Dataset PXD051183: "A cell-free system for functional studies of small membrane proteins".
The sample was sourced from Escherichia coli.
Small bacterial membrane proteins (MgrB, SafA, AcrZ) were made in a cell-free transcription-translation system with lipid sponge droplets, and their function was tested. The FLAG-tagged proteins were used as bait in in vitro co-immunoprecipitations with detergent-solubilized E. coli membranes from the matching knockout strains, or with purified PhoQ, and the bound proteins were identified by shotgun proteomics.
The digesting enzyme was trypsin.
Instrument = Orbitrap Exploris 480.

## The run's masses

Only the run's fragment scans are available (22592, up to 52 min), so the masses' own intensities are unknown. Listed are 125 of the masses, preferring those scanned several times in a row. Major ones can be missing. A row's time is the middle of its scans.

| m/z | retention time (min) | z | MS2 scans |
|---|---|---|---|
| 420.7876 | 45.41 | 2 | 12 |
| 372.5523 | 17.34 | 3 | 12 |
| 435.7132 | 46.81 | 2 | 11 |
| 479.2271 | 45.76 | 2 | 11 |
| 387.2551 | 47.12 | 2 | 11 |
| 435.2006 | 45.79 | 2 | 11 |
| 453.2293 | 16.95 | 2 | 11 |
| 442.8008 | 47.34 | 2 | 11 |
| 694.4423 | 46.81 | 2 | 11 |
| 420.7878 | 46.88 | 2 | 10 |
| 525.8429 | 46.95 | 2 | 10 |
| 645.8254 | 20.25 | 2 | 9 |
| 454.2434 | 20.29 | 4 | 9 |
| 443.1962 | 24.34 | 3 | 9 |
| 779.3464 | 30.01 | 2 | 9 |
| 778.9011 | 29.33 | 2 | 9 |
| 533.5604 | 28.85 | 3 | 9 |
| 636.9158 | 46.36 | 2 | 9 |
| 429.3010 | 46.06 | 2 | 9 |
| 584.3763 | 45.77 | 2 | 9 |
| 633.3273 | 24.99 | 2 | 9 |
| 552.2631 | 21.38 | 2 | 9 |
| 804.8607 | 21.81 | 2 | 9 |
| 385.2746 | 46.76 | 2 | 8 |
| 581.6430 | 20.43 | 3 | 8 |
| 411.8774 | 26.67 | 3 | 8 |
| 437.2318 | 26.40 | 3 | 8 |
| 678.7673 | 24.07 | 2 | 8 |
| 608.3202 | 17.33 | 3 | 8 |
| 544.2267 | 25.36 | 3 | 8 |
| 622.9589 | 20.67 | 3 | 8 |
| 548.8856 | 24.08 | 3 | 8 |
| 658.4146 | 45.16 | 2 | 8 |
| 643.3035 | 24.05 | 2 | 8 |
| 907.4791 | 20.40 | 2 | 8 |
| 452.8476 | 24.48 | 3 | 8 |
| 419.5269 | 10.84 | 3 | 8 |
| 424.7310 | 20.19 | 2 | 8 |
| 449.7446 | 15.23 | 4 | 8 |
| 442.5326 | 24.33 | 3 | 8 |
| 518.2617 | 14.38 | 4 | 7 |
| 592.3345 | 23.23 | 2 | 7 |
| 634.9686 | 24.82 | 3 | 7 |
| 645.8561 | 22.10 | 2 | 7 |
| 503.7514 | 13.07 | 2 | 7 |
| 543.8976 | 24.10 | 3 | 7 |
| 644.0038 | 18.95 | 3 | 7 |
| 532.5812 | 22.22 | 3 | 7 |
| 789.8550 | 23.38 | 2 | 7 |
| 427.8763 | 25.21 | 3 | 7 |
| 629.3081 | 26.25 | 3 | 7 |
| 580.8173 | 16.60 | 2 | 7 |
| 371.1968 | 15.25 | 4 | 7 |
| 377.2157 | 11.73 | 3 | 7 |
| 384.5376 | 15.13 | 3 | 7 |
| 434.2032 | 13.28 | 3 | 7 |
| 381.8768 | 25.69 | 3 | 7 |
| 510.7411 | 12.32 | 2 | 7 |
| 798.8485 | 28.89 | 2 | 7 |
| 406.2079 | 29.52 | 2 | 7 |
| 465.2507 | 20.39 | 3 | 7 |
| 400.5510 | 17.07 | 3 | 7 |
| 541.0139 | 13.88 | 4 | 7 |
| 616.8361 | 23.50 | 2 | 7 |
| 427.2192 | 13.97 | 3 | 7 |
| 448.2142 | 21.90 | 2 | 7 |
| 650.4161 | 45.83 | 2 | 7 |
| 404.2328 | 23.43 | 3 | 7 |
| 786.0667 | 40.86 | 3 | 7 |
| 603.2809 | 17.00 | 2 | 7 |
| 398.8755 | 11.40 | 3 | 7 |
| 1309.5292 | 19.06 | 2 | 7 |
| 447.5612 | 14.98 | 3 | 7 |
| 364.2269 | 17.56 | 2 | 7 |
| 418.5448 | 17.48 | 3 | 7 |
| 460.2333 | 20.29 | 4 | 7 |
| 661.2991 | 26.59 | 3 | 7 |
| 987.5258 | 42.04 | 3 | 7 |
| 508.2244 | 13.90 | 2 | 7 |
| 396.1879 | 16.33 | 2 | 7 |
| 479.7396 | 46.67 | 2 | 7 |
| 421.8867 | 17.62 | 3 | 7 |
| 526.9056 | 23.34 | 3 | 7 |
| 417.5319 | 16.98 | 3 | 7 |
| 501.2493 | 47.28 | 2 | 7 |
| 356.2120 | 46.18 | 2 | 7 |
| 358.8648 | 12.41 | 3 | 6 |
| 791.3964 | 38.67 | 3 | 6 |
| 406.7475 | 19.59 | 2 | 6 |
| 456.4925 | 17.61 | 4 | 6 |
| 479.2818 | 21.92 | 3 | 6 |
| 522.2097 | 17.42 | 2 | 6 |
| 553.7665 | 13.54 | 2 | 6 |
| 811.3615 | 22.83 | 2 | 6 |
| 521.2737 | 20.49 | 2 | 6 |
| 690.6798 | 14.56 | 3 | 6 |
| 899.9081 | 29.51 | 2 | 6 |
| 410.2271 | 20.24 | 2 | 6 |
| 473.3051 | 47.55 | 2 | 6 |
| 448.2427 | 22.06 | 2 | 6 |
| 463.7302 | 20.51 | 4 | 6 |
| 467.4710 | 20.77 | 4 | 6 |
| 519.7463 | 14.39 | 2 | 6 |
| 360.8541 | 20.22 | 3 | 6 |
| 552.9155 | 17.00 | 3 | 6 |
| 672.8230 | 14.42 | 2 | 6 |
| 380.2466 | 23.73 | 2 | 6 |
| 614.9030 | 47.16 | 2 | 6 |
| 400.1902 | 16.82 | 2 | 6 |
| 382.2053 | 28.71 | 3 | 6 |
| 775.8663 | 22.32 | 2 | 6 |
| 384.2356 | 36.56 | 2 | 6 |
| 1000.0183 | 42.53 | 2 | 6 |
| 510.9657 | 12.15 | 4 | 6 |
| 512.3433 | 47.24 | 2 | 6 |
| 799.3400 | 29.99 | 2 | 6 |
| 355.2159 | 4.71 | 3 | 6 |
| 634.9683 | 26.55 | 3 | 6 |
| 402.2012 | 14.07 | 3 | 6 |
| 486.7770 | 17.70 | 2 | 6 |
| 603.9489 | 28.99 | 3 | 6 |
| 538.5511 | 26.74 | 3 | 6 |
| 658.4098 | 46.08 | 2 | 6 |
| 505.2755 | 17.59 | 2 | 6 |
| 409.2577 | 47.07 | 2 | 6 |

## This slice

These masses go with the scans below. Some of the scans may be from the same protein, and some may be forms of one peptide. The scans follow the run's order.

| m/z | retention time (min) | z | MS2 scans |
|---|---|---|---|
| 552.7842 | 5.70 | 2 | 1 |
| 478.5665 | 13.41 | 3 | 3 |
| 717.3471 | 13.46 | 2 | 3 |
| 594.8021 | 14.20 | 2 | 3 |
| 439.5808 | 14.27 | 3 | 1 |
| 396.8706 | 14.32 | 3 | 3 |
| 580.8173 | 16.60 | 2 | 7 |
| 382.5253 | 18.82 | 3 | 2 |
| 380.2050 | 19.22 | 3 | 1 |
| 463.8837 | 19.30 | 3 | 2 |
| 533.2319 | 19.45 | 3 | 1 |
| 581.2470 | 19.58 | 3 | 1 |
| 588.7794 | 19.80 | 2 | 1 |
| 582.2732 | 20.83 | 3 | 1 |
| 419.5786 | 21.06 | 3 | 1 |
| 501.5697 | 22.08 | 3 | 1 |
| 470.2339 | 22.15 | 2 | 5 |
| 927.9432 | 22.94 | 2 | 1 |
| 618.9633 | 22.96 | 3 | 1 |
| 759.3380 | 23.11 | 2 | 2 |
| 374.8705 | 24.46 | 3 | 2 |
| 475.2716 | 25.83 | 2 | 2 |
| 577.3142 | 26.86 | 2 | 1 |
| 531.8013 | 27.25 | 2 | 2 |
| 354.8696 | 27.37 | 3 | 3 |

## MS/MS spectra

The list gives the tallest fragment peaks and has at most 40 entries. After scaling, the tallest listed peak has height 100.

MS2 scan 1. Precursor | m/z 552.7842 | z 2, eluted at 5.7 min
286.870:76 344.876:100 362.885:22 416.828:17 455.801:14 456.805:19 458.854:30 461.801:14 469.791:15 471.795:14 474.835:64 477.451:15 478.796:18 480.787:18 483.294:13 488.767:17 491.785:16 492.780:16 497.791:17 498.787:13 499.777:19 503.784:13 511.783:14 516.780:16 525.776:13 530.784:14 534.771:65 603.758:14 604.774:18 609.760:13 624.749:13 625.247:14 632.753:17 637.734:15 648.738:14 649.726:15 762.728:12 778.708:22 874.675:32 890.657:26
Call: unassigned

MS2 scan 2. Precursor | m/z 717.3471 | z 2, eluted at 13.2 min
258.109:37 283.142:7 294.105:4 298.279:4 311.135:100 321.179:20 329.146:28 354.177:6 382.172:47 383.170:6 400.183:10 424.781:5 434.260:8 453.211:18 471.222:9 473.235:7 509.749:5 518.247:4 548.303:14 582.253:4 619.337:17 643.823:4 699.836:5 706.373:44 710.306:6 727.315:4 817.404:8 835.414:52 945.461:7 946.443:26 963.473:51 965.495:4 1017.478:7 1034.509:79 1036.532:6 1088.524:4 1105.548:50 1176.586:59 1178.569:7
Call: EQAAAQESANLSSK
Match confidence: 99%
Fragment annotation: 258.109 b2; 311.135 b3-H2O; 321.179 y3; 329.146 b3; 382.172 b4-H2O; 400.183 b4; 434.260 y4; 453.211 b5-H2O; 471.222 b5; 473.235 y9-H2O(2+); 548.303 y5; 582.253 b6-NH3; 619.337 y6; 643.823 y13-H2O(2+); 706.373 y7; 710.306 b7-H2O; 817.404 y8-H2O; 835.414 y8; 945.461 y9-H2O; 946.443 y9-NH3; 963.473 y9; 1017.478 y10-NH3; 1034.509 y10; 1088.524 y11-NH3; 1105.548 y11; 1176.586 y12

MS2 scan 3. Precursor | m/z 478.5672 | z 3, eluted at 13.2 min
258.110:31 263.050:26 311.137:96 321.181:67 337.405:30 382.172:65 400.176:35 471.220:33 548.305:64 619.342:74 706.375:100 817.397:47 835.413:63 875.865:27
The same neutral mass as scan 2, at another charge and at about the same time. The peaks in common include scan 2's b2, b4, b5, y3, y5, y6, y7 and y8.
Call: EQAAAQESANLSSK
Match confidence: 99%
Fragment annotation: 258.110 b2; 311.137 b3-H2O; 321.181 y3; 382.172 b4-H2O; 400.176 b4; 471.220 b5; 548.305 y5; 619.342 y6; 706.375 y7; 817.397 y8-H2O; 835.413 y8

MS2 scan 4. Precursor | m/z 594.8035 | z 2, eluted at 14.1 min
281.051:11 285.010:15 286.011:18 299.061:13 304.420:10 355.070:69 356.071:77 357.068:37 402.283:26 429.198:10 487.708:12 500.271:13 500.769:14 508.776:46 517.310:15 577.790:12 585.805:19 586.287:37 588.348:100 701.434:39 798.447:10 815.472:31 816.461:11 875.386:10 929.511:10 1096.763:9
Call: GDSNNLADKVR
Match confidence: 99%
Fragment annotation: 402.283 y3; 500.271 y9-NH3(2+); 500.769 y9-NH3(2+) iso1; 508.776 y9(2+); 517.310 y4; 585.805 precursor-H2O(2+); 586.287 precursor-NH3(2+); 588.348 y5; 701.434 y6; 798.447 y7-NH3; 815.472 y7; 929.511 y8

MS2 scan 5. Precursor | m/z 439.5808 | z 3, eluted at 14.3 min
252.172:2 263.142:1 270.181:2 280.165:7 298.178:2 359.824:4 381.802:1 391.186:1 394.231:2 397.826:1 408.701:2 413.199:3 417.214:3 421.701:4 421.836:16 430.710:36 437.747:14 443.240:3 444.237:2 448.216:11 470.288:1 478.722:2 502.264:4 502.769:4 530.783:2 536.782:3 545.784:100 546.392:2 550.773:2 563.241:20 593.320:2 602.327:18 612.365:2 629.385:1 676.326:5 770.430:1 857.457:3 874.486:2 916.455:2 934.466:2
Call: IISESGTAAGVRR
Match confidence: 99%
Fragment annotation: 394.231 y8(2+); 437.747 y9(2+); 470.288 y4-NH3; 502.264 y10(2+); 502.769 y10(2+) iso1; 536.782 y11-H2O(2+); 545.784 y11(2+); 593.320 y12-H2O(2+); 602.327 y12(2+); 629.385 y6; 770.430 y8-NH3; 857.457 y9-NH3; 874.486 y9

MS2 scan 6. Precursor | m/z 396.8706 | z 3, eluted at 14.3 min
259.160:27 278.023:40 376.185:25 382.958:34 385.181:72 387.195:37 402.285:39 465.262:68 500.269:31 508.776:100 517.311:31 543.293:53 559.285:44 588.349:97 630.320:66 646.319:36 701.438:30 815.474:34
Same neutral mass as scan 4, in a different charge state and at about the same time. Shared peaks include scan 4's y3, y4, y5, y6, y7 and y9(2+).
Call: GDSNNLADKVR
Match confidence: 99%
Fragment annotation: 259.160 y4(2+); 402.285 y3; 465.262 y8(2+); 500.269 y9-NH3(2+); 508.776 y9(2+); 517.311 y4; 588.349 y5; 701.438 y6; 815.474 y7

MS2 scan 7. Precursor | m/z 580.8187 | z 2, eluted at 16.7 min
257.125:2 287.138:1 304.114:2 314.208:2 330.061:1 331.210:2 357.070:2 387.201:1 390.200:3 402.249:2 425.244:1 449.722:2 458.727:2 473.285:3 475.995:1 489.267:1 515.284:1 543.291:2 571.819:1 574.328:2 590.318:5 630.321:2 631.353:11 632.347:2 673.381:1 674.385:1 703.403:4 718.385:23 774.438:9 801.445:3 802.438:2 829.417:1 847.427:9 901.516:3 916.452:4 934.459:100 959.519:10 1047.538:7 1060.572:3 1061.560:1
Call: IISESGTAAGVR
Match confidence: 99%
Fragment annotation: 304.114 internal-SES; 314.208 b3; 331.210 y3; 402.249 y4; 425.244 b4-H2O; 458.727 y10-H2O(2+); 473.285 y5; 574.328 y6; 631.353 y7; 718.385 y8; 829.417 y9-H2O; 847.427 y9; 916.452 y10-H2O; 934.459 y10; 1047.538 y11

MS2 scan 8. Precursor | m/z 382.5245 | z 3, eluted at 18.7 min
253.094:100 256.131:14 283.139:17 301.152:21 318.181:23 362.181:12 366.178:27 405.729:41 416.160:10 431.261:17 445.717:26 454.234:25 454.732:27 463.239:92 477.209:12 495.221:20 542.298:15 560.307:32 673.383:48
Call: GYDHLELNGK
Match confidence: 99%
Fragment annotation: 253.094 internal-DH; 301.152 y3-NH3; 318.181 y3; 366.178 internal-DHL; 405.729 y7(2+); 416.160 internal-YDH; 431.261 y4; 454.234 y8-H2O(2+); 454.732 y8-NH3(2+); 463.239 y8(2+); 495.221 internal-DHLE; 542.298 y5-H2O; 560.307 y5; 673.383 y6

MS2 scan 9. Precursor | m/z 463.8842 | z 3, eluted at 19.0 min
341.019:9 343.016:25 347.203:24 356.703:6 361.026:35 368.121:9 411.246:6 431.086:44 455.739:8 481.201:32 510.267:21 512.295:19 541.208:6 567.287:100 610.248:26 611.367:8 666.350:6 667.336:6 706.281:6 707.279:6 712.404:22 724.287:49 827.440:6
Call: HN(deam)DLENVGYTAR
Match confidence: 95%
Fragment annotation: 347.203 y3; 368.121 b3; 481.201 b4; 510.267 y4; 567.287 y5; 610.248 b5; 666.350 y6; 706.281 b6-H2O; 724.287 b6

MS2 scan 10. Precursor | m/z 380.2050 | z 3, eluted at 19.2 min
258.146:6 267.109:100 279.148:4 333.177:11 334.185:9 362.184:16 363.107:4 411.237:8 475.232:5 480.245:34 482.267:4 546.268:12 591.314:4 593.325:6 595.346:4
Call: AKGAM(ox)ALFGEK
Match confidence: 90%
Fragment annotation: 258.146 y2-H2O; 333.177 y3; 411.237 b5-CH4SO; 475.232 b5; 480.245 y4; 482.267 b6-CH4SO; 546.268 b6; 593.325 y5

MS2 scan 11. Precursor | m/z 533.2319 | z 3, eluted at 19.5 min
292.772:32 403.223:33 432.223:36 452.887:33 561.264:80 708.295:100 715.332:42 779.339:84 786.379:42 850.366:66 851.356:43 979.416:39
Call: VDEAGFEAAM(ox)EEQR
Match confidence: 90%
Fragment annotation: 432.223 y3; 561.264 y4; 708.295 y5; 779.339 y6; 786.379 y7-CH4SO; 850.366 y7; 979.416 y8

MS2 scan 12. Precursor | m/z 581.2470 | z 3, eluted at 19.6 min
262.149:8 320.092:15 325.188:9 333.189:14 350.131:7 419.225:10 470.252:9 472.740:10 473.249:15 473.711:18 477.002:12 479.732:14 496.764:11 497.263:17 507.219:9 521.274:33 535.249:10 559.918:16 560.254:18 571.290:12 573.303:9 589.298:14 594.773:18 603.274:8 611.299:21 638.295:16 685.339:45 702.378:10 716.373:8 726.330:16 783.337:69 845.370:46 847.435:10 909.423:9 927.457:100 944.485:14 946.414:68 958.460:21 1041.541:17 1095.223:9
Call: M(ox)GDFSTELC(cam)GGTHASR
Match confidence: 99%
Fragment annotation: 262.149 y2; 320.092 b3; 333.189 y3; 470.252 y4; 479.732 y9(2+); 535.249 y10-H2O(2+); 559.918 precursor-CH4SO(3+); 560.254 precursor-CH4SO(3+) iso1; 571.290 y5; 594.773 y11(2+); 611.299 y6-NH3; 638.295 y12(2+); 685.339 y7; 845.370 y8; 958.460 y9

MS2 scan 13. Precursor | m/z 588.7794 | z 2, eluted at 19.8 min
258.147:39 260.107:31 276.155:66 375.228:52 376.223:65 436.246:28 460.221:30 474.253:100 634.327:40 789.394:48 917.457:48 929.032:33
Call: MQQSIDPAMR
Match confidence: 85%
Fragment annotation: 260.107 b2; 474.253 y4; 789.394 y7; 917.457 y8

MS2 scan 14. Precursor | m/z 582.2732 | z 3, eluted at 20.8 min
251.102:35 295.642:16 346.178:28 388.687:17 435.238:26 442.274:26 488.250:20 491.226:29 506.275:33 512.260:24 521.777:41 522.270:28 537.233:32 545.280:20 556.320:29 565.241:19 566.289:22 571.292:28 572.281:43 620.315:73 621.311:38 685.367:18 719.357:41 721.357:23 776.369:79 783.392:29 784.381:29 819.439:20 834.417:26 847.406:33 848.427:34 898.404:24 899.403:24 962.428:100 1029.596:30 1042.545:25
Call: AREASGFGADYNAM(ox)IR
Match confidence: 99%
Fragment annotation: 388.687 b8(2+); 435.238 y3; 442.274 y4-CH4SO; 506.275 y4; 556.320 y5-CH4SO; 572.281 b6; 620.315 y5; 719.357 b7; 776.369 b8; 783.392 y6; 847.406 b9; 898.404 y7; 899.403 y7 iso1; 962.428 b10

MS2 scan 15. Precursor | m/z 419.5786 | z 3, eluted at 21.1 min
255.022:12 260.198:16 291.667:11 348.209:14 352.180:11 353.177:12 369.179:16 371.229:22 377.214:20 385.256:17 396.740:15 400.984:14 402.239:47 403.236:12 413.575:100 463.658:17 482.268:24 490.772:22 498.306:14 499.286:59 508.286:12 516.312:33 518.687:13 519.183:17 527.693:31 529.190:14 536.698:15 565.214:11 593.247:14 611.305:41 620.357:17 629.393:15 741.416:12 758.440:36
Call: QLEKELQQLK
Match confidence: 99%
Fragment annotation: 260.198 y2; 353.177 b3-H2O; 371.229 y3-NH3; 413.575 precursor-H2O(3+); 482.268 b4-NH3; 499.286 b4; 508.286 y8(2+); 516.312 y4; 611.305 b5-NH3; 629.393 y5; 741.416 b6; 758.440 y6

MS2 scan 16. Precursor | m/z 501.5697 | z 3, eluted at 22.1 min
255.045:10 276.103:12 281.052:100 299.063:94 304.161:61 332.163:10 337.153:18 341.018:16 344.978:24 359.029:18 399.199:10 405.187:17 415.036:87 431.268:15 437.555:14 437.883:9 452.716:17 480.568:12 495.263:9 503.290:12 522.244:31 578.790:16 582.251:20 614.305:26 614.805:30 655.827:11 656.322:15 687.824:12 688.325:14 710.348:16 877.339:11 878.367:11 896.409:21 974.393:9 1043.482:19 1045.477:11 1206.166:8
Call: GAM(ox)ALFGEKYDER
Match confidence: 99%
Fragment annotation: 276.103 b3; 304.161 y2; 332.163 internal-M(ox)AL; 452.716 b9-NH3(2+); 522.244 y8(2+); 578.790 y9(2+); 582.251 y4; 614.305 y10(2+); 614.805 y10(2+) iso1; 655.827 y11-CH4SO(2+); 687.824 y11(2+); 688.325 y11(2+) iso1; 710.348 y5; 896.409 y7; 1043.482 y8

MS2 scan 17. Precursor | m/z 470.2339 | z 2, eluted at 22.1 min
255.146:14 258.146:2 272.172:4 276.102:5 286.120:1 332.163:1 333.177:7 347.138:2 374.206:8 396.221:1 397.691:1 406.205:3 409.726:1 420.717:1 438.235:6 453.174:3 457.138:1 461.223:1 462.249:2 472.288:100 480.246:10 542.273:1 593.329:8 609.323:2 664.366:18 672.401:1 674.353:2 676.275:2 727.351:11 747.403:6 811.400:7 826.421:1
Relative to scan 10, this peptide measures about 199.14 Da lighter. Recurring here: scan 10's y3, y4 and y5.
Call: GAM(ox)ALFGEK
Match confidence: 99%
Fragment annotation: 258.146 y2-H2O; 276.102 b3; 332.163 internal-M(ox)AL; 333.177 y3; 347.138 b4; 374.206 y7-CH4SO(2+); 396.221 b5-CH4SO; 397.691 y7-NH3(2+); 406.205 y7(2+); 438.235 precursor-CH4SO(2+); 461.223 precursor-H2O(2+); 480.246 y4; 593.329 y5; 664.366 y6; 747.403 y7-CH4SO; 811.400 y7

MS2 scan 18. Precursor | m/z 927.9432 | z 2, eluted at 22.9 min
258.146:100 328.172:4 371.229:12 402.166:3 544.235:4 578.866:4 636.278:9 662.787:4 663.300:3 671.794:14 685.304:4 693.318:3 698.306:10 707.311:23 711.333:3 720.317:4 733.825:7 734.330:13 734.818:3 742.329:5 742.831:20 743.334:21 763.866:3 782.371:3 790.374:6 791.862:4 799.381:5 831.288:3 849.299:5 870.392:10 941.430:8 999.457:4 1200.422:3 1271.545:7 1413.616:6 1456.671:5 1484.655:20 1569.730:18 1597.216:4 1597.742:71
Call: GGGRPDMAQAGGTDAAALPAA
Match confidence: 90%
Fragment annotation: 258.146 y3; 328.172 b4; 371.229 y4; 636.278 b14(2+); 662.787 b15-H2O(2+); 671.794 b15(2+); 698.306 b16-H2O(2+); 707.311 b16(2+); 733.825 b17-H2O(2+); 734.330 b17-H2O(2+) iso1; 742.329 b8; 742.831 b17(2+); 743.334 b17(2+) iso1; 790.374 b18-H2O(2+); 799.381 b18(2+); 870.392 b9; 941.430 b10; 1271.545 b14; 1413.616 b16; 1484.655 b17; 1597.742 b18

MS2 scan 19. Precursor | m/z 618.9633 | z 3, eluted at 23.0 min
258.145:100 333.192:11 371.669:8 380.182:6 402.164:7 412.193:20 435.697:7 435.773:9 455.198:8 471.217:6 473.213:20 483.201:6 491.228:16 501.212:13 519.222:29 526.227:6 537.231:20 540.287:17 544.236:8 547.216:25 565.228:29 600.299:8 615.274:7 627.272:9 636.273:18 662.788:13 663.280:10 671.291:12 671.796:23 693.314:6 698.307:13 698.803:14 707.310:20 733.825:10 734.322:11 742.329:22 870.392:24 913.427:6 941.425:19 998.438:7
The same neutral mass as scan 18, in a different charge state and at about the same time. Recurring here: that scan's b8, b9, b10, b14(2+), b15(2+), b16(2+) and y3.
Call: GGGRPDMAQAGGTDAAALPAA
Match confidence: 90%
Fragment annotation: 258.145 y3; 371.669 b8(2+); 435.697 b9(2+); 471.217 b10(2+); 627.272 b14-H2O(2+); 636.273 b14(2+); 662.788 b15-H2O(2+); 663.280 b15-NH3(2+); 671.291 b7; 671.796 b15(2+); 698.307 b16-H2O(2+); 698.803 b16-NH3(2+); 707.310 b16(2+); 733.825 b17-H2O(2+); 734.322 b17-NH3(2+); 742.329 b8; 870.392 b9; 913.427 a10; 941.425 b10; 998.438 b11

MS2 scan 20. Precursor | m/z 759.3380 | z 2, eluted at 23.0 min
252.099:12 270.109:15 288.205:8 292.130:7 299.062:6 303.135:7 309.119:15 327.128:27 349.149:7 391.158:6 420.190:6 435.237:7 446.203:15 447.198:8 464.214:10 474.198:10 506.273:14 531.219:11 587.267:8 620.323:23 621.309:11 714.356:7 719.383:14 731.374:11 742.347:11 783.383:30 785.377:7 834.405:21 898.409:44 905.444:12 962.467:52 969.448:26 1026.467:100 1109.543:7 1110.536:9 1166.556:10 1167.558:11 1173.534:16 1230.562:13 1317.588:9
Against scan 14, this peptide measures about 227.14 Da lighter. Recurring here: scan 14's y3, y4, y5, y6 and y7.
Call: EASGFGADYNAM(ox)IR
Match confidence: 99%
Fragment annotation: 270.109 b3-H2O; 288.205 y2; 292.130 internal-SGF; 327.128 b4-H2O; 349.149 internal-YNA; 435.237 y3; 474.198 b5-H2O; 506.273 y4; 531.219 b6-H2O; 587.267 y10(2+); 620.323 y5; 719.383 y6-CH4SO; 783.383 y6; 834.405 y7-CH4SO; 898.409 y7; 905.444 y8-CH4SO; 962.467 y9-CH4SO; 969.448 y8; 1026.467 y9; 1109.543 y10-CH4SO; 1166.556 y11-CH4SO; 1167.558 y11-CH4SO iso1; 1173.534 y10; 1230.562 y11; 1317.588 y12

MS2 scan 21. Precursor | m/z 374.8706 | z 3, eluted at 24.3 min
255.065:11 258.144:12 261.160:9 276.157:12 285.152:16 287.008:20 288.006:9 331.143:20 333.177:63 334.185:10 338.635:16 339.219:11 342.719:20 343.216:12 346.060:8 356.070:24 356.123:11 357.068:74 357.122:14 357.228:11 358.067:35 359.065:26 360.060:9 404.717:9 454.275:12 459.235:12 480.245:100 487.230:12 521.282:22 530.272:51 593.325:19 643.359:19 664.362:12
Compared with scan 10, the neutral mass is about 16.00 Da lighter. Shared peaks include scan 10's y3, y4 and y5. Moved by the same mass: scan 10's b5 to 459.235, b6 to 530.272.
Call: AKGAMALFGEK
Match confidence: 99%
Fragment annotation: 258.144 y2-H2O; 261.160 internal-LF; 276.157 y2; 331.143 internal-GAMA; 333.177 y3; 459.235 b5; 480.245 y4; 530.272 b6; 593.325 y5; 643.359 b7; 664.362 y6

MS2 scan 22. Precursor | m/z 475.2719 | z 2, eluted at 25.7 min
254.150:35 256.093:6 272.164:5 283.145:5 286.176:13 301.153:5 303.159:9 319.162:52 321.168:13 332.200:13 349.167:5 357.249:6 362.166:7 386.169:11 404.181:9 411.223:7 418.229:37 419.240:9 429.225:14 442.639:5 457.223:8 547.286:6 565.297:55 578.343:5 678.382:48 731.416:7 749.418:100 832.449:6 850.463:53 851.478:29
Call: VTALFVDGK
Match confidence: 99%
Fragment annotation: 254.150 b3-H2O; 286.176 internal-TAL; 301.153 y3-H2O; 319.162 y3; 418.229 y4; 547.286 y5-H2O; 565.297 y5; 678.382 y6; 749.418 y7; 832.449 y8-H2O; 850.463 y8

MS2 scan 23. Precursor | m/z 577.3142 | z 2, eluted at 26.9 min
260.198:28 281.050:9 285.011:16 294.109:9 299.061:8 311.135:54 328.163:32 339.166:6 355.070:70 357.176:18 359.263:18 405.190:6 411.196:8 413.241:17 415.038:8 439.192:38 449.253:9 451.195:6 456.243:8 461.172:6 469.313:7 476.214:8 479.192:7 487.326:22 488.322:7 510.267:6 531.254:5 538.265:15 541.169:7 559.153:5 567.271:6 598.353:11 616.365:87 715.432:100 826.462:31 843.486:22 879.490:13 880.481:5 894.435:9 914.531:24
Call: (pyro)-QQAQVEQVLK
Match confidence: 99%
Fragment annotation: 260.198 y2; 294.109 b3-NH3; 311.135 b3; 328.163 internal-QAQ; 339.166 internal-QVE-H2O; 357.176 internal-QVE; 359.263 y3; 411.196 a4; 413.241 y7-H2O(2+); 439.192 b4; 449.253 y8-NH3(2+); 456.243 internal-VEQV; 469.313 y4-H2O; 487.326 y4; 510.267 a5; 538.265 b5; 598.353 y5-H2O; 616.365 y5; 715.432 y6; 826.462 y7-NH3; 843.486 y7; 894.435 b8; 914.531 y8

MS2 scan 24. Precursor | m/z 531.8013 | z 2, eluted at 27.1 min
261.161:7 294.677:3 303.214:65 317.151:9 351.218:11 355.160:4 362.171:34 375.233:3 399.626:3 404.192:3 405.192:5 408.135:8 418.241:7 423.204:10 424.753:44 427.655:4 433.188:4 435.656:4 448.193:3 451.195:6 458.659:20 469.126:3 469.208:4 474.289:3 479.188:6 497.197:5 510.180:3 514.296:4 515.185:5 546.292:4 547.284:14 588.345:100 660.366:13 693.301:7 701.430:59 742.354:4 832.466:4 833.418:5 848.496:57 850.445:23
Call: DVFLGLDKR
Match confidence: 99%
Fragment annotation: 261.161 internal-FL; 294.677 y5(2+); 303.214 y2; 351.218 y6(2+); 362.171 b3; 418.241 y3; 424.753 y7(2+); 474.289 y8(2+); 514.296 y4-NH3; 588.345 y5; 701.430 y6; 848.496 y7

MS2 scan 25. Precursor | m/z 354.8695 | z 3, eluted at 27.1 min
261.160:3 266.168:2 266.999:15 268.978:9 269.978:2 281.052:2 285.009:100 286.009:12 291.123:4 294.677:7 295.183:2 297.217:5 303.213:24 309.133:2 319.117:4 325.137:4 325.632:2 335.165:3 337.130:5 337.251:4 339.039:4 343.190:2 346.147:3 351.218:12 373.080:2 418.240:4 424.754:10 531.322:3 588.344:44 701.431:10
Same neutral mass as scan 24, at another charge and at about the same time. Shared peaks include scan 24's y2, y3, y5, y5(2+), y6, y6(2+) and y7(2+).
Call: DVFLGLDKR
Match confidence: 99%
Fragment annotation: 266.168 y4(2+); 294.677 y5(2+); 303.213 y2; 351.218 y6(2+); 418.240 y3; 424.754 y7(2+); 531.322 y4; 588.344 y5; 701.431 y6

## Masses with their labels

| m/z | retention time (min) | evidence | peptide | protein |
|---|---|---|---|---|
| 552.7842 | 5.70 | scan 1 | unlabelled | - |
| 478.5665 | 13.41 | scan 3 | EQAAAQESANLSSK | alaS |
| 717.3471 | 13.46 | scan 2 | EQAAAQESANLSSK | alaS |
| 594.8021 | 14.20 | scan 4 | GDSNNLADKVR | alaS |
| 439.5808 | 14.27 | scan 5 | IISESGTAAGVRR | alaS |
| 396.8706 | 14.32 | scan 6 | GDSNNLADKVR | alaS |
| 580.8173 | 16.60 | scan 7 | IISESGTAAGVR | alaS |
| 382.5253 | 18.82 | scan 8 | GYDHLELNGK | alaS |
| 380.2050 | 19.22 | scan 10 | AKGAM(ox)ALFGEK | alaS |
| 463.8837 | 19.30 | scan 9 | HN(deam)DLENVGYTAR | alaS |
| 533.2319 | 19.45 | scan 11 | VDEAGFEAAM(ox)EEQR | alaS |
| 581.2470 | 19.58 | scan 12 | M(ox)GDFSTELC(cam)GGTHASR | alaS |
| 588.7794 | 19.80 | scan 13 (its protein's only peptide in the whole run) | MQQSIDPAMR | ccmC (rests on one peptide) |
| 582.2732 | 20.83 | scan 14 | AREASGFGADYNAM(ox)IR | alaS |
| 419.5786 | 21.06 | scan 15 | QLEKELQQLK | alaS |
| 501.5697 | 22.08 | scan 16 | GAM(ox)ALFGEKYDER | alaS |
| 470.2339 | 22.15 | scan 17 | GAM(ox)ALFGEK | alaS |
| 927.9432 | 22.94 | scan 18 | GGGRPDMAQAGGTDAAALPAA | alaS |
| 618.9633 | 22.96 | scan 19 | GGGRPDMAQAGGTDAAALPAA | alaS |
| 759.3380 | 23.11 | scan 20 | EASGFGADYNAM(ox)IR | alaS |
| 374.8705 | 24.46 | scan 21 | AKGAMALFGEK | alaS |
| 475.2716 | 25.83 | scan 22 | VTALFVDGK | alaS |
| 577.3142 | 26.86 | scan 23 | (pyro)-QQAQVEQVLK | alaS |
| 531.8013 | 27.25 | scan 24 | DVFLGLDKR | alaS |
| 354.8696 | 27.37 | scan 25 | DVFLGLDKR | alaS |

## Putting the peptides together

- Scans 2, 3, 4, 5, 6, 7, 8, 9, 10, 11, 12, 14, 15, 16, 17, 18, 19, 20, 21, 22, 23, 24 and 25: 18 peptides of Alanine--tRNA ligase (alaS, P00957). These scans cover residues 49-57, 75-86, 352-361, 420-433, 436-451, 460-478, 638-652, 658-673, 682-694, 723-733, 741-764 and 843-863 of its 876 residues.